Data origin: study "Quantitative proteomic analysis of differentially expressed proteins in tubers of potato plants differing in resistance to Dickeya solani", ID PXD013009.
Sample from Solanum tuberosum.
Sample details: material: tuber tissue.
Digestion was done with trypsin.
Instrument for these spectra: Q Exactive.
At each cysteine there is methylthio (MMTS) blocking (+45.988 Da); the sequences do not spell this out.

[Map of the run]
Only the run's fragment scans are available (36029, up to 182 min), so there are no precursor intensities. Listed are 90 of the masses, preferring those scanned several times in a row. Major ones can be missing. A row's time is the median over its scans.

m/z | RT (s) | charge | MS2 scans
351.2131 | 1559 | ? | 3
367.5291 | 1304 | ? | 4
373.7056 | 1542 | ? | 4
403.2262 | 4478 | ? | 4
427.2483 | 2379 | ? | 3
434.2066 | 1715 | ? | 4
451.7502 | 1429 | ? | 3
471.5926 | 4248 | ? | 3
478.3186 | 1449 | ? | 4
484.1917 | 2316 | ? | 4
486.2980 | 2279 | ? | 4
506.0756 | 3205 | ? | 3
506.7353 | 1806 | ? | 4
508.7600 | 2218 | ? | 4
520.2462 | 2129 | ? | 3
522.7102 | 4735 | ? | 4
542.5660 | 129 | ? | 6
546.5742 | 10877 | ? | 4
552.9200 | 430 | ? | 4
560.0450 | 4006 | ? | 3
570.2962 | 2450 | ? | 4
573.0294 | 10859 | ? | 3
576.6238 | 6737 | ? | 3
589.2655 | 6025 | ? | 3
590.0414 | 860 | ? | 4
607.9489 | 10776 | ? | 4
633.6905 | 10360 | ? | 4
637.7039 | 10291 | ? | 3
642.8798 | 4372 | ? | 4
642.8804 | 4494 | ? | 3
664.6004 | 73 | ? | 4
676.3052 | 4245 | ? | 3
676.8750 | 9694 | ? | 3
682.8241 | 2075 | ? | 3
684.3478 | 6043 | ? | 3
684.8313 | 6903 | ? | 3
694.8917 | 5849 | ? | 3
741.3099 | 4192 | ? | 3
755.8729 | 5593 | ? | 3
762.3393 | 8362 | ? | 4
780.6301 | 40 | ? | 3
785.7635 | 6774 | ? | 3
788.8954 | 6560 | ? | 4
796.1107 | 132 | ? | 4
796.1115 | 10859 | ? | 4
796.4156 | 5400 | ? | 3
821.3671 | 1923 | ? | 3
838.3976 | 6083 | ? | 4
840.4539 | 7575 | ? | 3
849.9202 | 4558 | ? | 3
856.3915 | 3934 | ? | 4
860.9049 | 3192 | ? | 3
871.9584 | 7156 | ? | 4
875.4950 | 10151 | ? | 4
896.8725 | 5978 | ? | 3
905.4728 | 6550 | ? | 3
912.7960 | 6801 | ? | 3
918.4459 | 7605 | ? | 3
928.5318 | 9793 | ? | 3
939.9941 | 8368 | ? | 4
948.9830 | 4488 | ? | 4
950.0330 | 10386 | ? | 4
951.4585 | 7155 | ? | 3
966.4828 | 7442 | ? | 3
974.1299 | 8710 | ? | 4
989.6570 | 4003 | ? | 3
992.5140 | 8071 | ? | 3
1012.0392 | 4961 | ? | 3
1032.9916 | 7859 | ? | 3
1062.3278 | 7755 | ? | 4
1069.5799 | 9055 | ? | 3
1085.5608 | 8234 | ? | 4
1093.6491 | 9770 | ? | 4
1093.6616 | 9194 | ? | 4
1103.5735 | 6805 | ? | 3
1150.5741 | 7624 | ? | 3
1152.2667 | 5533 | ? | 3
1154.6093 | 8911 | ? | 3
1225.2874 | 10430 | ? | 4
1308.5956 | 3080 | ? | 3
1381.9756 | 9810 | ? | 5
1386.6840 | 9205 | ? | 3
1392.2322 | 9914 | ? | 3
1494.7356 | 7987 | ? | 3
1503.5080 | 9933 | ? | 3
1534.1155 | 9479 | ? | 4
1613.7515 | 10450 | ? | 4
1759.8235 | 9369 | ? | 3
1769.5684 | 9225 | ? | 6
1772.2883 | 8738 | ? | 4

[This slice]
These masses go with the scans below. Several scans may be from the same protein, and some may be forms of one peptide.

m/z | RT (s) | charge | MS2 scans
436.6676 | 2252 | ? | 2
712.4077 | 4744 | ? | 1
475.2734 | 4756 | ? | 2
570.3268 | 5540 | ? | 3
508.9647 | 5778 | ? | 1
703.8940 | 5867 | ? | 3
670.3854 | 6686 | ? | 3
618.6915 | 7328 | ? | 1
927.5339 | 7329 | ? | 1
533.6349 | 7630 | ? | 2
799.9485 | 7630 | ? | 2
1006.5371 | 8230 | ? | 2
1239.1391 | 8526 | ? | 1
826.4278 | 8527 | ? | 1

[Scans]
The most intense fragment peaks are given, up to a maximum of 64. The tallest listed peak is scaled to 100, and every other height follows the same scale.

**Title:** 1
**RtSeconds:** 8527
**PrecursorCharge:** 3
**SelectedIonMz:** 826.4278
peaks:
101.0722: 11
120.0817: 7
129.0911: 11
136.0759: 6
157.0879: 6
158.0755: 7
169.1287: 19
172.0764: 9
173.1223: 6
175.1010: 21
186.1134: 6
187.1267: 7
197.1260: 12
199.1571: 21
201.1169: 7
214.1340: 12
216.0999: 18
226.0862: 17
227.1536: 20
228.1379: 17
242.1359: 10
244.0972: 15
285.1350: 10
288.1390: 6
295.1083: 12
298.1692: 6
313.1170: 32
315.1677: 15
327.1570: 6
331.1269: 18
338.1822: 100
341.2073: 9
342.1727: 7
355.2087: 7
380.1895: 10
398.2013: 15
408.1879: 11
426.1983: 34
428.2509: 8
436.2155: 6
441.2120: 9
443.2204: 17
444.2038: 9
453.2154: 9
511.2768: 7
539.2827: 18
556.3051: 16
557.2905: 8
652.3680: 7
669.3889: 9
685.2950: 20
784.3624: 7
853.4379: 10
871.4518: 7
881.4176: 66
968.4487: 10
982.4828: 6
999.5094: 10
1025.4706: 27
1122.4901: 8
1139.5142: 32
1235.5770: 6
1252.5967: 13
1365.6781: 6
Call: ENSLITNVQILLNGSPVTMDYR
Confidence: firm
Also possible: none close
Protein: Wound-induced proteinase inhibitor 1 (P08454)
Fragment annotation: 338.18 = y2, 881.42 = y7, 426.20 = b4-H2O, 313.12 = b3-H2O, 1139.51 = y10, 1025.47 = y9, 685.30 = y5, 539.28 = b5-H2O, 331.13 = b3, 216.10 = a2, 315.17 = NSL internal, 1252.60 = y11, 197.13 = PV internal, 101.07 = imm Q, 968.45 = y8, 999.51 = b9, 444.20 = b4, 441.21 = y7²⁺, 557.29 = b5, 1122.49 = y10-NH3, 428.25 = NSLI internal, 871.45 = b8, 784.36 = y6, 1235.58 = y11-NH3, 982.48 = b9-NH3, 1365.68 = y12, 136.08 = imm Y

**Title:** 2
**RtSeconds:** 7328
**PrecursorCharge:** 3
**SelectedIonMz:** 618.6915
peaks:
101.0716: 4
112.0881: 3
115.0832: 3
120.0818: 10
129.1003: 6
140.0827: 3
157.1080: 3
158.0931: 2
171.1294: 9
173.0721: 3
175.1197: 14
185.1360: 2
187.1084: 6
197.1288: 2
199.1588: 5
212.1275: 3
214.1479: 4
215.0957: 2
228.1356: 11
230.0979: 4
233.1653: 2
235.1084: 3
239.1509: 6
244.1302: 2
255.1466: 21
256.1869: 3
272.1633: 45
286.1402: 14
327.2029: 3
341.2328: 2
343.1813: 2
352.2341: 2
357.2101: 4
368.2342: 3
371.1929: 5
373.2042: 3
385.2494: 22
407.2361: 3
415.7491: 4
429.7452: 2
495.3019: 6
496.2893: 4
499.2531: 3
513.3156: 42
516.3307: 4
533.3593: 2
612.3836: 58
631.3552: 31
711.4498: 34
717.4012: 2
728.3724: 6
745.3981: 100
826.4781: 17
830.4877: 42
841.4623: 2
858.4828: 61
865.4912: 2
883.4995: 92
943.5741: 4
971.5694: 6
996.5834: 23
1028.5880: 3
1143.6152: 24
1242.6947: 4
Call: VRLFDNILGDVVQIPR
Confidence: firm
Also possible: none close
Protein: Wound-induced proteinase inhibitor 1 (P08454)
Fragment annotation: 745.40 = b6, 883.50 = y8, 858.48 = b7, 612.38 = y5, 513.32 = y4, 830.49 = a7, 711.45 = y6, 631.36 = b5, 1143.62 = b10, 996.58 = y9, 255.15 = y2-NH3, 826.48 = y7, 286.14 = LGD internal, 175.12 = y1, 228.14 = NI internal, 120.08 = imm F, 971.57 = b8, 239.15 = b2-NH3, 495.30 = y4-H2O, 728.37 = b6-NH3, 371.19 = GDVV internal, 516.33 = b4, 101.07 = imm Q, 496.29 = y4-NH3, 1242.69 = b11, 943.57 = a8, 112.09 = imm R-NH3, 373.20 = b6²⁺, 327.20 = VVQ internal, 157.11 = y1-H2O, 1028.59 = b9, 841.46 = b7-NH3, 865.49 = y8-H2O, 158.09 = y1-NH3, 717.40 = a6, 352.23 = b3-NH3, 185.14 = b3²⁺, 429.75 = b7²⁺

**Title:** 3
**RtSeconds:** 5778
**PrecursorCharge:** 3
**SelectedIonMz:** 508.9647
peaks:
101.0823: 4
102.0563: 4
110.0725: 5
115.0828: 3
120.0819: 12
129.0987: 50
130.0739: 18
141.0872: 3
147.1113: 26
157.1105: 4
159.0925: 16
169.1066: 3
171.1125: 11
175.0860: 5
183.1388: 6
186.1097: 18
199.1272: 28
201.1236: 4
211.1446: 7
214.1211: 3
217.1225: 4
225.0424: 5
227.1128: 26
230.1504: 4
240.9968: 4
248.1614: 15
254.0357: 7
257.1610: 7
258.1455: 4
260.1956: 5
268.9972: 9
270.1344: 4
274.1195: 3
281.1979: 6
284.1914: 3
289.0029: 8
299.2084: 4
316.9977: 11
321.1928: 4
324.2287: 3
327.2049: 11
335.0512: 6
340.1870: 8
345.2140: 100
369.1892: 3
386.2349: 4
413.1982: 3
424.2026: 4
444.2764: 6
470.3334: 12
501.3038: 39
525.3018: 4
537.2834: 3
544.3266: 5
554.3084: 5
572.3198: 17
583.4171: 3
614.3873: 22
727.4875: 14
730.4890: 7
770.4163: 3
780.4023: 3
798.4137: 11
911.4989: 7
Call: GKLSWPELIGVPTK
Confidence: firm
Also possible: none close
Protein: a variant or close relative of Wound-induced proteinase inhibitor 1 (P08454)
Fragment annotation: 345.21 = y3, 501.30 = y5, 147.11 = y1, 614.39 = y6, 572.32 = b5, 159.09 = imm W, 248.16 = y2, 171.11 = IG internal, 798.41 = b7, 327.20 = y3-H2O, 340.19 = PEL internal, 911.50 = b8, 444.28 = y4, 281.20 = b3-H2O, 554.31 = b5-H2O, 544.33 = a5, 102.06 = imm E, 230.15 = y2-H2O, 201.12 = LS internal, 299.21 = b3, 386.23 = b4, 274.12 = SW internal, 780.40 = b7-H2O, 770.42 = a7

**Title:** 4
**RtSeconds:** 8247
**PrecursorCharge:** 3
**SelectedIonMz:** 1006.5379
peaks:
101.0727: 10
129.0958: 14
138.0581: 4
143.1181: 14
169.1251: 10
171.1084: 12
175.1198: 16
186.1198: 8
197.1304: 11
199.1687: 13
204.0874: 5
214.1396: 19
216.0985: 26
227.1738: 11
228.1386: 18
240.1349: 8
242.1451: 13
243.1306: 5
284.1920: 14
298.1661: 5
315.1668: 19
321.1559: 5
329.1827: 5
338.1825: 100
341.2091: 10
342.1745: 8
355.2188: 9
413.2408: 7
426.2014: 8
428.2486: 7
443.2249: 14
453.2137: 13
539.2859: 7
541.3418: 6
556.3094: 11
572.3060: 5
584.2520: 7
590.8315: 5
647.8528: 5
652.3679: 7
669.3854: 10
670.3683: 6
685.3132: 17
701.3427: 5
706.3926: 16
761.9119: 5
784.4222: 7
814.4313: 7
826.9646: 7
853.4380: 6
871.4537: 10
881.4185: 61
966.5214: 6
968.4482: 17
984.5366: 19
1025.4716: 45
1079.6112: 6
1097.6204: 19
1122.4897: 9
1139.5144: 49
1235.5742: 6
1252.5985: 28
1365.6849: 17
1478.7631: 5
Relative to scan 1, the neutral mass is about 540.33 Da heavier. Recurring here: that scan's y2, y7, y8, y9, y10, y11 and y12. Shifted by that mass: scan 1's b3 to 871.45 (b8 here), b4 to 984.54 (b9 here), b5 to 1097.62 (b10 here).
Call: GIIEKENSLITNVQILLNGSPVTMDYR
Confidence: firm
Also possible: none close
Protein: Wound-induced proteinase inhibitor 1 (P08454)
Fragment annotation: 338.18 = y2, 881.42 = y7, 1139.51 = y10, 1025.47 = y9, 1252.60 = y11, 216.10 = TN internal, 984.54 = b9, 315.17 = NSL internal, 1097.62 = b10, 968.45 = y8, 1365.68 = y12, 175.12 = y1, 706.39 = b13²⁺, 284.19 = b3, 143.12 = a2, 443.22 = TNVQ internal, 453.21 = y3, 227.17 = II internal, 197.13 = PV internal, 871.45 = b8, 1122.49 = y10-NH3, 342.17 = NVQ internal, 428.25 = NSLI internal, 826.96 = b15²⁺, 652.37 = b6-H2O, 784.42 = b7, 584.25 = y4, 413.24 = b4, 1235.57 = y11-NH3, 966.52 = b9-H2O, 541.34 = b5, 853.44 = y15²⁺, 670.37 = b6, 1079.61 = b10-H2O, 329.18 = ITN internal, 590.83 = b11-H2O²⁺, 1478.76 = y13, 647.85 = b12-H2O²⁺, 761.91 = b14-NH3²⁺, 321.16 = y2-NH3

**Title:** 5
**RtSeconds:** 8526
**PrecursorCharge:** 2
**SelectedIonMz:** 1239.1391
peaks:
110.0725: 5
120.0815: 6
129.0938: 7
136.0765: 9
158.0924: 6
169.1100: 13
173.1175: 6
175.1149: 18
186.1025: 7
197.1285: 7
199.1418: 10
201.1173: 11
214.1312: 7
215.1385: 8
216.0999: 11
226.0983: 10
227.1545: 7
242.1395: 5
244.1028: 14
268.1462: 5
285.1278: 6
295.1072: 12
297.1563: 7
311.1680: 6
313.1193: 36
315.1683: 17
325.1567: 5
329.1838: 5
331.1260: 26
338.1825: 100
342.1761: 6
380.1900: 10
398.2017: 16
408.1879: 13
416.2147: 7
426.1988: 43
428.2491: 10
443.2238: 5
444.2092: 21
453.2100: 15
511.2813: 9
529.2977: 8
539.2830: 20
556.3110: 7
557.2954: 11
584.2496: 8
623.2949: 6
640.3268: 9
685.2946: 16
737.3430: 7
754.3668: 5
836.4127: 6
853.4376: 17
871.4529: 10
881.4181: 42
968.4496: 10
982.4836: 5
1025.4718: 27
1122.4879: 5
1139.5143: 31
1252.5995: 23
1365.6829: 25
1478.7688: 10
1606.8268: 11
The same neutral mass as scan 1, at another charge and at about the same time. Recurring here: scan 1's y2, y5, y7, y8, y9, y10, y11 and y12.
Call: ENSLITNVQILLNGSPVTMDYR
Confidence: firm
Also possible: none close
Protein: Wound-induced proteinase inhibitor 1 (P08454)
Fragment annotation: 338.18 = y2, 426.20 = b4-H2O, 881.42 = y7, 1139.51 = y10, 1025.47 = y9, 331.13 = b3, 1365.68 = y12, 1252.60 = y11, 444.21 = b4, 539.28 = b5-H2O, 315.17 = NSL internal, 685.29 = y5, 453.21 = y3, 216.10 = a2, 557.30 = b5, 1606.83 = y14, 871.45 = b8, 428.25 = NSLI internal, 968.45 = y8, 1478.77 = y13, 136.08 = imm Y, 640.33 = b6-H2O, 215.14 = IT internal, 584.25 = y4, 529.30 = a5, 416.21 = a4, 297.16 = NSL-H2O internal, 197.13 = PV internal, 158.09 = y1-NH3, 342.18 = NVQ internal, 982.48 = b9-NH3, 329.18 = ITN internal, 754.37 = b7-H2O, 443.22 = TNVQ internal, 1122.49 = y10-NH3

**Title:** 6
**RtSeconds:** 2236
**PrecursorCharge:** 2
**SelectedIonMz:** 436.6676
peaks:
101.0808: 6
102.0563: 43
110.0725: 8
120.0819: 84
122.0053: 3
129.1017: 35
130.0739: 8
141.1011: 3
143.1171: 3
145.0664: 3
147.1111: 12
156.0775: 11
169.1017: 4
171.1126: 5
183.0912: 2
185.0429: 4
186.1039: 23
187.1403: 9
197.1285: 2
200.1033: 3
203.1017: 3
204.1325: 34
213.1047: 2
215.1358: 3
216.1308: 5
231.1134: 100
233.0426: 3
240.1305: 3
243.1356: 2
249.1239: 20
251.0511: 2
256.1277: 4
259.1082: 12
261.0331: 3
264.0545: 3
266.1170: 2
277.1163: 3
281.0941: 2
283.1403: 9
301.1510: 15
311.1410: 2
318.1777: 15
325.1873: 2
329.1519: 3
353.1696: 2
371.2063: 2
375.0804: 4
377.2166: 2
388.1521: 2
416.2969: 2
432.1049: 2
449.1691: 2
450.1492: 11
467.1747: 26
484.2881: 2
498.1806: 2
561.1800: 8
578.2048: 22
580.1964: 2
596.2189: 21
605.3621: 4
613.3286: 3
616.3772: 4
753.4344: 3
Call: EFECNGK
Confidence: firm
Also possible: none close
Protein: Wound-induced proteinase inhibitor 1 (P08454)
Fragment annotation: 120.08 = imm F, 102.06 = a1, 129.10 = y1-H2O, 204.13 = y2, 467.17 = y4, 578.20 = y5-H2O, 596.22 = y5, 249.12 = a2, 318.18 = y3, 301.15 = y3-NH3, 147.11 = y1, 259.11 = b2-H2O, 450.15 = y4-NH3, 277.12 = b2, 388.15 = b3-H2O

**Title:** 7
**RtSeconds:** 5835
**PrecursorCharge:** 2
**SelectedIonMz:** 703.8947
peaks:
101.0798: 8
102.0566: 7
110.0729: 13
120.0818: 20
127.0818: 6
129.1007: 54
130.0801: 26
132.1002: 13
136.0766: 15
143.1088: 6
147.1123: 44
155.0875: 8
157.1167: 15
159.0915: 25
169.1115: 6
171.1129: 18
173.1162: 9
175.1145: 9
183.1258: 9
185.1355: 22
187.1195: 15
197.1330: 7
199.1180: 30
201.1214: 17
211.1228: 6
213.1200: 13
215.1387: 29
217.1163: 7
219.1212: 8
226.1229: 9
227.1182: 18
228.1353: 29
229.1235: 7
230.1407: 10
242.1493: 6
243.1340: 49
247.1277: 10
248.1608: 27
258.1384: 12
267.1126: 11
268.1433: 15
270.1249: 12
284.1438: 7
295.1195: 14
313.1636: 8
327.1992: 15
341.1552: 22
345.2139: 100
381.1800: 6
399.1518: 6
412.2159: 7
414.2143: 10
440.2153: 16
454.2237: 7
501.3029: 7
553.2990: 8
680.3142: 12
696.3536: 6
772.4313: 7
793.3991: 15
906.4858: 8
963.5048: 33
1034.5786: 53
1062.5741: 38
Call: [Gln->pyro-Glu]-QRWPELIGVPTK
Confidence: firm
Also possible: none close
Protein: Wound-induced proteinase inhibitor 1 (P08454)
Fragment annotation: 345.21 = y3, 129.10 = y1-H2O, 1034.58 = a9, 147.11 = y1, 1062.57 = b9, 963.50 = b8, 248.16 = y2, 159.09 = imm W, 268.14 = b2, 327.20 = y3-H2O, 793.40 = b6, 680.31 = b5, 906.49 = b7, 102.06 = imm E, 501.30 = y5, 454.22 = b3

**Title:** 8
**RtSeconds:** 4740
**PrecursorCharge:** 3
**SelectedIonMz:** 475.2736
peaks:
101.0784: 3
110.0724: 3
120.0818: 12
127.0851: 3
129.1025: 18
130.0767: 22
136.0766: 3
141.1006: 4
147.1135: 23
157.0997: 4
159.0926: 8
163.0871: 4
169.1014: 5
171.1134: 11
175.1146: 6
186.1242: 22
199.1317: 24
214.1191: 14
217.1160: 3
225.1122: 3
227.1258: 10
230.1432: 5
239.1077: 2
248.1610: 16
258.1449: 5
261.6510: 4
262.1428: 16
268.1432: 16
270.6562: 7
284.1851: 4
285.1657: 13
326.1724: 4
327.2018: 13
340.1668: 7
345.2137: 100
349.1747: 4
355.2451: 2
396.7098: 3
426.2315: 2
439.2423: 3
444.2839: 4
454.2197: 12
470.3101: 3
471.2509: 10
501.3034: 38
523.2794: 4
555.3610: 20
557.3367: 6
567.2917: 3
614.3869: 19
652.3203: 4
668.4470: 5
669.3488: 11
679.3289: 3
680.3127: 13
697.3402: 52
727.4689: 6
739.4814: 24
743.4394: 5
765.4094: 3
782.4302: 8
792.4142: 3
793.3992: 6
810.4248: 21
Relative to scan 7, the neutral mass is about 17.02 Da heavier. The peaks in common include that scan's y1, y2, y3 and y5. Shifted by that mass: that scan's b2 to 285.17, b3 to 471.25, b5 to 697.34, b6 to 810.42.
Call: QRWPELIGVPTK
Confidence: firm
Also possible: none close
Protein: Wound-induced proteinase inhibitor 1 (P08454)
Fragment annotation: 345.21 = y3, 697.34 = b5, 501.30 = y5, 147.11 = y1, 810.42 = b6, 614.39 = y6, 129.10 = y1-H2O, 248.16 = y2, 268.14 = b2-NH3, 285.17 = b2, 680.31 = b5-NH3, 327.20 = y3-H2O, 454.22 = b3-NH3, 669.35 = a5, 171.11 = IG internal, 227.13 = b3-H2O²⁺, 471.25 = b3, 159.09 = imm W, 782.43 = a6, 340.17 = b5-H2O²⁺, 727.47 = y7, 793.40 = b6-NH3, 444.28 = y4, 349.17 = b5²⁺, 679.33 = b5-H2O, 792.41 = b6-H2O, 396.71 = b6-H2O²⁺

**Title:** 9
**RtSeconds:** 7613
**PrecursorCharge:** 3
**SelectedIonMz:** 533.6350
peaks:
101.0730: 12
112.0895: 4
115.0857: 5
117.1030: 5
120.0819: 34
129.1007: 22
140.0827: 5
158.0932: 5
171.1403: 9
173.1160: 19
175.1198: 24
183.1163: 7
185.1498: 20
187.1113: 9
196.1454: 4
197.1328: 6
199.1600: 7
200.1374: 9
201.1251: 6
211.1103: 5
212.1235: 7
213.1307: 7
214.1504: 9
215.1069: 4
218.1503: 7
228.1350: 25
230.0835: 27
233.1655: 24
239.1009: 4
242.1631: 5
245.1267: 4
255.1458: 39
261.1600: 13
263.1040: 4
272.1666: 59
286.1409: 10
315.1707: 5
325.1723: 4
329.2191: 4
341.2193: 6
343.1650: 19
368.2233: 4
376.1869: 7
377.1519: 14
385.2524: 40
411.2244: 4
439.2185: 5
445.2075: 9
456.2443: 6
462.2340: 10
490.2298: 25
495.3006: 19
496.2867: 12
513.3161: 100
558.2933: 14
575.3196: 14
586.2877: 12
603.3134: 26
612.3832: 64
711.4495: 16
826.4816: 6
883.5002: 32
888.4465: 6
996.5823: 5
Compared with scan 2, the neutral mass is about 255.17 Da lighter. The peaks in common include scan 2's y1, y4, y5, y6, y7, y8 and y9. Moved by the same mass: scan 2's b4 to 261.16 (b2 here), b5 to 376.19 (b3 here), b6 to 490.23 (b4 here), b7 to 603.31 (b5 here), b10 to 888.45 (b8 here).
Call: LFDNILGDVVQIPR
Confidence: firm
Also possible: none close
Protein: Wound-induced proteinase inhibitor 1 (P08454)
Fragment annotation: 513.32 = y4, 612.38 = y5, 385.25 = y3, 255.15 = y2-NH3, 120.08 = imm F, 883.50 = y8, 603.31 = b5, 228.14 = NI internal, 490.23 = b4, 175.12 = y1, 233.17 = a2, 495.30 = y4-H2O, 711.45 = y6, 575.32 = a5, 261.16 = b2, 496.29 = y4-NH3, 586.29 = b5-NH3, 286.14 = LGD internal, 462.23 = a4, 200.14 = NI-CO internal, 376.19 = b3, 888.45 = b8, 456.24 = DNIL internal, 341.22 = NIL internal, 826.48 = y7, 996.58 = y9, 158.09 = y1-NH3, 263.10 = FD internal

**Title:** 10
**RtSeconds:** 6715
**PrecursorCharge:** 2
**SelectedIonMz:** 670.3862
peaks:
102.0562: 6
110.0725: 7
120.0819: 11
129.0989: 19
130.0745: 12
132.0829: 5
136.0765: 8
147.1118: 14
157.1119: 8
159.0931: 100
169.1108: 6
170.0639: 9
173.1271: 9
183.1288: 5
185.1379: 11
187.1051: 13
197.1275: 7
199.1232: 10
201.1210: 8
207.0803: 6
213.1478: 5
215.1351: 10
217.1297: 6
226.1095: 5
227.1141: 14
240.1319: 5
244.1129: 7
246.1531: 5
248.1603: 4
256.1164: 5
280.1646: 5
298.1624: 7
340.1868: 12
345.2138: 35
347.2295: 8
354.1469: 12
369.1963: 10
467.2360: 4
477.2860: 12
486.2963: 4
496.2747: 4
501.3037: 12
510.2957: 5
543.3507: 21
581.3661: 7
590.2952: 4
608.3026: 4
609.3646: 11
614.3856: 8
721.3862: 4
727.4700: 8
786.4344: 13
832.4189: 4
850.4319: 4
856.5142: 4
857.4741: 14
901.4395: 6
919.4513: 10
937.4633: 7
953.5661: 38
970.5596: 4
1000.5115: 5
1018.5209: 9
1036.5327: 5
Relative to scan 3, this peptide measures about 185.11 Da lighter. The peaks in common include scan 3's y1, y2, y3, y5 and y6. Shifted by that mass: scan 3's b4 to 201.12 (b2 here).
Call: LSWPELIGVPTK
Confidence: firm
Also possible: none close
Protein: a variant or close relative of Wound-induced proteinase inhibitor 1 (P08454)
Fragment annotation: 159.09 = imm W, 953.57 = y9, 345.21 = y3, 147.11 = y1, 501.30 = y5, 340.19 = PEL internal, 477.29 = y9²⁺, 369.20 = b3-H2O, 173.13 = a2, 727.47 = y7, 201.12 = b2, 614.39 = y6, 102.06 = imm E, 510.30 = PELIG internal, 856.51 = y8, 248.16 = y2

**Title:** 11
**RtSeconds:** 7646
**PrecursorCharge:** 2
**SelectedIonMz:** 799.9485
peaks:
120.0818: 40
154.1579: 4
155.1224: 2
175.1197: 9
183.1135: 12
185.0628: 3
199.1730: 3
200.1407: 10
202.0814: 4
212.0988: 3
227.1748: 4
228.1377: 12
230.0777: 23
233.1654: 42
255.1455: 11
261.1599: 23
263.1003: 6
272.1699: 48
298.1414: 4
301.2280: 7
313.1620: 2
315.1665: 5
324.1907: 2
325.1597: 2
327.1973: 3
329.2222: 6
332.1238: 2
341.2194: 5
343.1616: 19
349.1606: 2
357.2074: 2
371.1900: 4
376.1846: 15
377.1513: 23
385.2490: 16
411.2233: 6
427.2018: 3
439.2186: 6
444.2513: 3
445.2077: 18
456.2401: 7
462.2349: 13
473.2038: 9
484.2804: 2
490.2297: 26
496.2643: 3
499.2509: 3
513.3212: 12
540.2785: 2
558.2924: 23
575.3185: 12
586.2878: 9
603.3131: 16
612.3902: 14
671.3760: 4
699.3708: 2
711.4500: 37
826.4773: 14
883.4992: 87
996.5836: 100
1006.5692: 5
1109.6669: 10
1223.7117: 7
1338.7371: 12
The same neutral mass as scan 9, at another charge. Shared peaks include scan 9's b3, b4, b5, y1, y6, y7, y8 and y9.
Call: LFDNILGDVVQIPR
Confidence: firm
Also possible: none close
Protein: Wound-induced proteinase inhibitor 1 (P08454)
Fragment annotation: 996.58 = y9, 883.50 = y8, 272.17 = y2, 233.17 = a2, 120.08 = imm F, 711.45 = y6, 490.23 = b4, 230.08 = DN internal, 261.16 = b2, 343.16 = DNI internal, 603.31 = b5, 376.18 = b3, 826.48 = y7, 462.23 = a4, 575.32 = a5, 1338.74 = y12, 255.15 = y2-NH3, 1109.67 = y10, 586.29 = b5-NH3, 175.12 = y1, 473.20 = b4-NH3, 1223.71 = y11, 263.10 = FD internal, 341.22 = NIL internal, 227.17 = IL internal, 371.19 = GDVV internal, 202.08 = DN-CO internal, 699.37 = b6-NH3

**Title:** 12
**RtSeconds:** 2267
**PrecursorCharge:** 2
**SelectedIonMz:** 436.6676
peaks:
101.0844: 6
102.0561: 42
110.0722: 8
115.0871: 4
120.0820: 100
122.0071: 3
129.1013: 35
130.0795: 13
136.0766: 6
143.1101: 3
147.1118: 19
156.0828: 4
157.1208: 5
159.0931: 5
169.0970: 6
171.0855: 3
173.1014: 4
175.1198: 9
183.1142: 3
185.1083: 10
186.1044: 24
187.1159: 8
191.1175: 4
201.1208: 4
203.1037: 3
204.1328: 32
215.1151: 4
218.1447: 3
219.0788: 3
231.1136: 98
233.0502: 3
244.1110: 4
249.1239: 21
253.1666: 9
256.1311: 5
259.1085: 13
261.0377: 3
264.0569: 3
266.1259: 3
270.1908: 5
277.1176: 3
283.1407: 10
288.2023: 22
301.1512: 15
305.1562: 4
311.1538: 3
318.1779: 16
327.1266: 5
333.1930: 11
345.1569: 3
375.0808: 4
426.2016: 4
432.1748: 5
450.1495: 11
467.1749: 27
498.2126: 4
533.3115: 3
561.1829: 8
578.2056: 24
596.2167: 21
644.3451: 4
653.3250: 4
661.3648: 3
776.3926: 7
The same precursor as scan 6. Shared peaks include that scan's b2, y1, y2, y3, y4 and y5.
Call: EFECNGK
Confidence: firm
Also possible: none close
Protein: Wound-induced proteinase inhibitor 1 (P08454)
Fragment annotation: 120.08 = imm F, 102.06 = a1, 129.10 = y1-H2O, 204.13 = y2, 467.17 = y4, 578.21 = y5-H2O, 596.22 = y5, 249.12 = a2, 147.11 = y1, 318.18 = y3, 301.15 = y3-NH3, 259.11 = b2-H2O, 450.15 = y4-NH3, 277.12 = b2

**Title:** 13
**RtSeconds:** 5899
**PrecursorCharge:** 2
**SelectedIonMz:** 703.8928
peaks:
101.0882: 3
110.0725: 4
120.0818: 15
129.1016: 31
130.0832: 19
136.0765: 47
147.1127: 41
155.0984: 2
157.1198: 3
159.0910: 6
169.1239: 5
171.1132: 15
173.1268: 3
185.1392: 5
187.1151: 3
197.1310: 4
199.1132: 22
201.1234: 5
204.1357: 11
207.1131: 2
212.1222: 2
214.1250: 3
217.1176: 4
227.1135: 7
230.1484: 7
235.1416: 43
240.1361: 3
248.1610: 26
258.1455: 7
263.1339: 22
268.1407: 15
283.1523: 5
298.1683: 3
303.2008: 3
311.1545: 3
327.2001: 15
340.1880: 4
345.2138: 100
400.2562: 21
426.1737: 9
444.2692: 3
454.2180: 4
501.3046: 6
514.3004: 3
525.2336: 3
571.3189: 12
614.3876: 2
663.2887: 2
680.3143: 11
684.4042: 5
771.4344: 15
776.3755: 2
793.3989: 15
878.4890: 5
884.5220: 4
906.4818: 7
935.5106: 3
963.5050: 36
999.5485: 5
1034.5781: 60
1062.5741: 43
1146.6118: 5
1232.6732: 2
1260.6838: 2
Same precursor as scan 7. The peaks in common include scan 7's b6, b7, b8, b9, y1, y2, y3 and y5.
Call: [Gln->pyro-Glu]-QRWPELIGVPTK
Confidence: firm
Also possible: none close
Protein: Wound-induced proteinase inhibitor 1 (P08454)
Fragment annotation: 345.21 = y3, 1034.58 = a9, 1062.57 = b9, 147.11 = y1, 963.51 = b8, 129.10 = y1-H2O, 248.16 = y2, 327.20 = y3-H2O, 793.40 = b6, 171.11 = IG internal, 268.14 = b2, 680.31 = b5, 230.15 = y2-H2O, 906.48 = b7, 501.30 = y5, 159.09 = imm W, 878.49 = a7, 454.22 = b3, 340.19 = PEL internal, 935.51 = a8, 776.38 = b6-NH3, 1232.67 = a11, 1260.68 = b11, 614.39 = y6, 663.29 = b5-NH3

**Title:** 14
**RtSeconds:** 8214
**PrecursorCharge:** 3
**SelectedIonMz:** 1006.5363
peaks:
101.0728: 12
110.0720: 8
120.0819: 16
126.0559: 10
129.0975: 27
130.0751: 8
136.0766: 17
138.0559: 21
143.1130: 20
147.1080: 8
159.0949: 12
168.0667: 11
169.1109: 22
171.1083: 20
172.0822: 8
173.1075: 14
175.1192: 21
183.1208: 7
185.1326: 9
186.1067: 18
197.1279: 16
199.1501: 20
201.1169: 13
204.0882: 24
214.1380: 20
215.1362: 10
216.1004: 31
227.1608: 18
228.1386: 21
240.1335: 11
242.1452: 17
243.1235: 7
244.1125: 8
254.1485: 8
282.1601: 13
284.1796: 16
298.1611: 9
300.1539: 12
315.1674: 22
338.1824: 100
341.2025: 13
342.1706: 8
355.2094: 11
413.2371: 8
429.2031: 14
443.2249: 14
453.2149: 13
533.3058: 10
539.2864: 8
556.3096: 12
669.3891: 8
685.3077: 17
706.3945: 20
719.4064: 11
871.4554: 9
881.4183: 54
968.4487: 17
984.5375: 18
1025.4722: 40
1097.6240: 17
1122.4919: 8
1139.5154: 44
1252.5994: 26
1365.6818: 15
The same precursor as scan 4. The peaks in common include scan 4's y1, y2, y7, y8, y9, y10, y11 and y12.
Call: GIIEKENSLITNVQILLNGSPVTMDYR
Confidence: firm
Also possible: none close
Protein: Wound-induced proteinase inhibitor 1 (P08454)
Fragment annotation: 338.18 = y2, 881.42 = y7, 1139.52 = y10, 1025.47 = y9, 1252.60 = y11, 315.17 = NSL internal, 175.12 = y1, 706.39 = b13²⁺, 984.54 = b9, 1097.62 = b10, 136.08 = imm Y, 968.45 = y8, 197.13 = PV internal, 1365.68 = y12, 443.22 = TNVQ internal, 871.46 = b8, 1122.49 = y10-NH3, 413.24 = b4

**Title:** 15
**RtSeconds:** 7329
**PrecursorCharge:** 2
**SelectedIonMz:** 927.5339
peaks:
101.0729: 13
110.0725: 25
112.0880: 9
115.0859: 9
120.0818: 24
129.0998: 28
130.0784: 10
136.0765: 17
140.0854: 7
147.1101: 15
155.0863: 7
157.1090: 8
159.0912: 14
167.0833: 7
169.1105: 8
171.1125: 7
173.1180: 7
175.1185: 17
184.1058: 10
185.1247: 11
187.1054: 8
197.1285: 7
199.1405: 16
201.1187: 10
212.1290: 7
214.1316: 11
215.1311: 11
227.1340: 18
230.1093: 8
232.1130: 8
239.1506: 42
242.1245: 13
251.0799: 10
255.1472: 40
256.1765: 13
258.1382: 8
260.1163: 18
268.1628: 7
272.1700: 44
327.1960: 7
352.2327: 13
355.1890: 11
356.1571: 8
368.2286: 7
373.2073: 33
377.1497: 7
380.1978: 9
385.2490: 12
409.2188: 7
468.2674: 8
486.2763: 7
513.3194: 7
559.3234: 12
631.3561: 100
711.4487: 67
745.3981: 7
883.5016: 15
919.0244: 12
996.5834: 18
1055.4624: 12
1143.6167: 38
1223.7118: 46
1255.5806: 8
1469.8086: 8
Same neutral mass as scan 2, at another charge and at about the same time. Shared peaks include scan 2's b5, b6, b10, y1, y4, y6, y8 and y9.
Call: VRLFDNILGDVVQIPR
Confidence: firm
Also possible: none close
Protein: Wound-induced proteinase inhibitor 1 (P08454)
Fragment annotation: 631.36 = b5, 711.45 = y6, 1223.71 = y11, 272.17 = y2, 239.15 = b2-NH3, 255.15 = y2-NH3, 1143.62 = b10, 120.08 = imm F, 996.58 = y9, 175.12 = y1, 883.50 = y8, 256.18 = b2, 352.23 = b3-NH3, 385.25 = y3, 919.02 = prec-NH3²⁺, 112.09 = imm R-NH3, 157.11 = y1-H2O, 1469.81 = b13, 745.40 = b6, 171.11 = LG internal, 368.23 = y3-NH3, 513.32 = y4

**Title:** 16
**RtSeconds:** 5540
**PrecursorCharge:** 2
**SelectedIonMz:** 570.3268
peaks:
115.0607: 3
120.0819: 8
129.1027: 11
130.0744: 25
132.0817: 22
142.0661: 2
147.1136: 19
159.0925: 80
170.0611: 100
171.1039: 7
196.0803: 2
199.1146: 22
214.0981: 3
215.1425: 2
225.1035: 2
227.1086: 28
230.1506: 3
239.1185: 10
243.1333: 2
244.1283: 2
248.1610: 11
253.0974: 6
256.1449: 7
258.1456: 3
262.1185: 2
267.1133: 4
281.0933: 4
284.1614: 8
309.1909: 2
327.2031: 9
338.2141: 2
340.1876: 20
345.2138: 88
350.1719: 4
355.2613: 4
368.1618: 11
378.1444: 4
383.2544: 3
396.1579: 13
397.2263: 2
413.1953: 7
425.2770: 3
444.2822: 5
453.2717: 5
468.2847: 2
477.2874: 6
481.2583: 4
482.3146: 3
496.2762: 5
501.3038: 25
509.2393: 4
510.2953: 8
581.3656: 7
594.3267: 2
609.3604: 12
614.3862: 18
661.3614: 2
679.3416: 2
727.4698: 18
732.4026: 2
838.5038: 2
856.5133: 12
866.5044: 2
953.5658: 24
Compared with scan 10, the neutral mass is about 200.12 Da lighter. Recurring here: that scan's y2, y3, y5, y6, y7, y8, y9 and y9²⁺.
Call: WPELIGVPTK
Confidence: firm
Also possible: none close
Protein: Wound-induced proteinase inhibitor 1 (P08454)
Fragment annotation: 345.21 = y3, 159.09 = imm W, 501.30 = y5, 953.57 = y9, 340.19 = PEL internal, 147.11 = y1, 727.47 = y7, 614.39 = y6, 856.51 = y8, 609.36 = PELIGV internal, 129.10 = y1-H2O, 248.16 = y2, 327.20 = y3-H2O, 510.30 = PELIG internal, 256.14 = a2, 477.29 = y9²⁺, 453.27 = PELI internal, 444.28 = y4, 230.15 = y2-H2O, 243.13 = EL internal, 838.50 = y8-H2O, 468.28 = y9-H2O²⁺

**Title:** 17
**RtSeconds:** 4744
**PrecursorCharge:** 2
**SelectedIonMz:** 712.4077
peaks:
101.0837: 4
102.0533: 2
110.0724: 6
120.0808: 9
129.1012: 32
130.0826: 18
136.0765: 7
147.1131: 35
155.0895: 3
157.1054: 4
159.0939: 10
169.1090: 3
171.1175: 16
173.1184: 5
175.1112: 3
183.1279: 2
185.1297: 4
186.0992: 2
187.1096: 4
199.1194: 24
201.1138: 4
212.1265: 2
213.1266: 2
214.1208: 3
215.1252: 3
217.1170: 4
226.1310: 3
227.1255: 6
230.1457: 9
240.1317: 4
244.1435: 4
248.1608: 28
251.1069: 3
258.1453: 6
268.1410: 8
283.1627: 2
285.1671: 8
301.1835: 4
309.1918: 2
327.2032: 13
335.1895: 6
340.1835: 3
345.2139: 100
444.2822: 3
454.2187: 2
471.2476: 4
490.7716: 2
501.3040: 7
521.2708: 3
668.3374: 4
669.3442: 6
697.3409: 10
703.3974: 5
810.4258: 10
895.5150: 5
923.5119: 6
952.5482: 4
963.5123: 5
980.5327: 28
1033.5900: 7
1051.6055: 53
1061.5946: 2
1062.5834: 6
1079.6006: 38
The same neutral mass as scan 8, at another charge and at about the same time. Shared peaks include scan 8's b3, b5, b6, y1, y2, y3, y4 and y5.
Call: QRWPELIGVPTK
Confidence: firm
Also possible: none close
Protein: Wound-induced proteinase inhibitor 1 (P08454)
Fragment annotation: 345.21 = y3, 1051.61 = a9, 1079.60 = b9, 147.11 = y1, 129.10 = y1-H2O, 248.16 = y2, 980.53 = b8, 327.20 = y3-H2O, 159.09 = imm W, 810.43 = b6, 697.34 = b5, 285.17 = b2, 268.14 = b2-NH3, 501.30 = y5, 923.51 = b7, 669.34 = a5, 1062.58 = b9-NH3, 703.40 = prec-H2O²⁺, 963.51 = b8-NH3, 895.52 = a7, 471.25 = b3, 444.28 = y4, 1061.59 = b9-H2O, 490.77 = b8²⁺, 454.22 = b3-NH3

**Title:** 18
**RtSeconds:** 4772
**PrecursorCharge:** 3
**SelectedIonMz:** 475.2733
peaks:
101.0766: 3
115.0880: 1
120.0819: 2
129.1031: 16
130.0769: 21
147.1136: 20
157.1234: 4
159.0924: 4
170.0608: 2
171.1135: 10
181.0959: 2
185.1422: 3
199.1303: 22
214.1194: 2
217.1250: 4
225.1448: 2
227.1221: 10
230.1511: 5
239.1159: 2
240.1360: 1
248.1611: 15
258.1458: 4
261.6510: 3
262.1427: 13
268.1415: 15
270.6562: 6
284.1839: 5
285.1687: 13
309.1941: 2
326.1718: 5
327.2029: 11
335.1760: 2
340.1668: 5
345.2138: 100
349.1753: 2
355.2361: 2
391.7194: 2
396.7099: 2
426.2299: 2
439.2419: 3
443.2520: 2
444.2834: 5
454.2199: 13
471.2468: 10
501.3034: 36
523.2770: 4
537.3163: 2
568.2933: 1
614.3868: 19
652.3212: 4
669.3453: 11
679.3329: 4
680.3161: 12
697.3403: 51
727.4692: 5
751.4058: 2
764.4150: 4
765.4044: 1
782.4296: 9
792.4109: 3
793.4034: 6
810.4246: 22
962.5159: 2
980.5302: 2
Same precursor as scan 8. Recurring here: scan 8's b6, y1, y2, y3, y4, y5, y6 and y7.
Call: QRWPELIGVPTK
Confidence: firm
Also possible: none close
Protein: Wound-induced proteinase inhibitor 1 (P08454)
Fragment annotation: 345.21 = y3, 697.34 = b5, 501.30 = y5, 810.42 = b6, 147.11 = y1, 614.39 = y6, 129.10 = y1-H2O, 268.14 = b2-NH3, 248.16 = y2, 454.22 = b3-NH3, 285.17 = b2, 680.32 = b5-NH3, 327.20 = y3-H2O, 669.35 = a5, 227.12 = b3-H2O²⁺, 171.11 = IG internal, 471.25 = b3, 782.43 = a6, 793.40 = b6-NH3, 727.47 = y7, 340.17 = b5-H2O²⁺, 444.28 = y4, 230.15 = y2-H2O, 159.09 = imm W, 679.33 = b5-H2O, 792.41 = b6-H2O, 349.18 = b5²⁺, 355.24 = y7-H2O²⁺, 980.53 = b8, 396.71 = b6-H2O²⁺, 443.25 = a3, 962.52 = b8-H2O, 568.29 = b4

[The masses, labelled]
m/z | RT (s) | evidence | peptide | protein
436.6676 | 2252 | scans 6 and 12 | EFECNGK | Wound-induced proteinase inhibitor 1 (P08454)
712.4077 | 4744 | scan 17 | QRWPELIGVPTK | Wound-induced proteinase inhibitor 1 (P08454)
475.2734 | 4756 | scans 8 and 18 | QRWPELIGVPTK | Wound-induced proteinase inhibitor 1 (P08454)
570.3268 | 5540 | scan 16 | WPELIGVPTK | Wound-induced proteinase inhibitor 1 (P08454)
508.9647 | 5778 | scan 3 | GKLSWPELIGVPTK | a variant or close relative of Wound-induced proteinase inhibitor 1 (P08454)
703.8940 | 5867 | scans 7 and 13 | [Gln->pyro-Glu]-QRWPELIGVPTK | Wound-induced proteinase inhibitor 1 (P08454)
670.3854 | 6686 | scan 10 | LSWPELIGVPTK | a variant or close relative of Wound-induced proteinase inhibitor 1 (P08454)
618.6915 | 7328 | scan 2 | VRLFDNILGDVVQIPR | Wound-induced proteinase inhibitor 1 (P08454)
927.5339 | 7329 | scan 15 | VRLFDNILGDVVQIPR | Wound-induced proteinase inhibitor 1 (P08454)
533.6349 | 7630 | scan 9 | LFDNILGDVVQIPR | Wound-induced proteinase inhibitor 1 (P08454)
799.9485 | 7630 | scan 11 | LFDNILGDVVQIPR | Wound-induced proteinase inhibitor 1 (P08454)
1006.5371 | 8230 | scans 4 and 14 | GIIEKENSLITNVQILLNGSPVTMDYR | Wound-induced proteinase inhibitor 1 (P08454)
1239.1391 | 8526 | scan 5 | ENSLITNVQILLNGSPVTMDYR | Wound-induced proteinase inhibitor 1 (P08454)
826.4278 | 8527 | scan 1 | ENSLITNVQILLNGSPVTMDYR | Wound-induced proteinase inhibitor 1 (P08454)

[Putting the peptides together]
- Scans 1, 2, 3, 4, 5, 6, 7, 8, 9, 10, 11, 12, 13, 14, 15, 16, 17 and 18: 9 peptides of Wound-induced proteinase inhibitor 1 (P08454) or of its close relatives.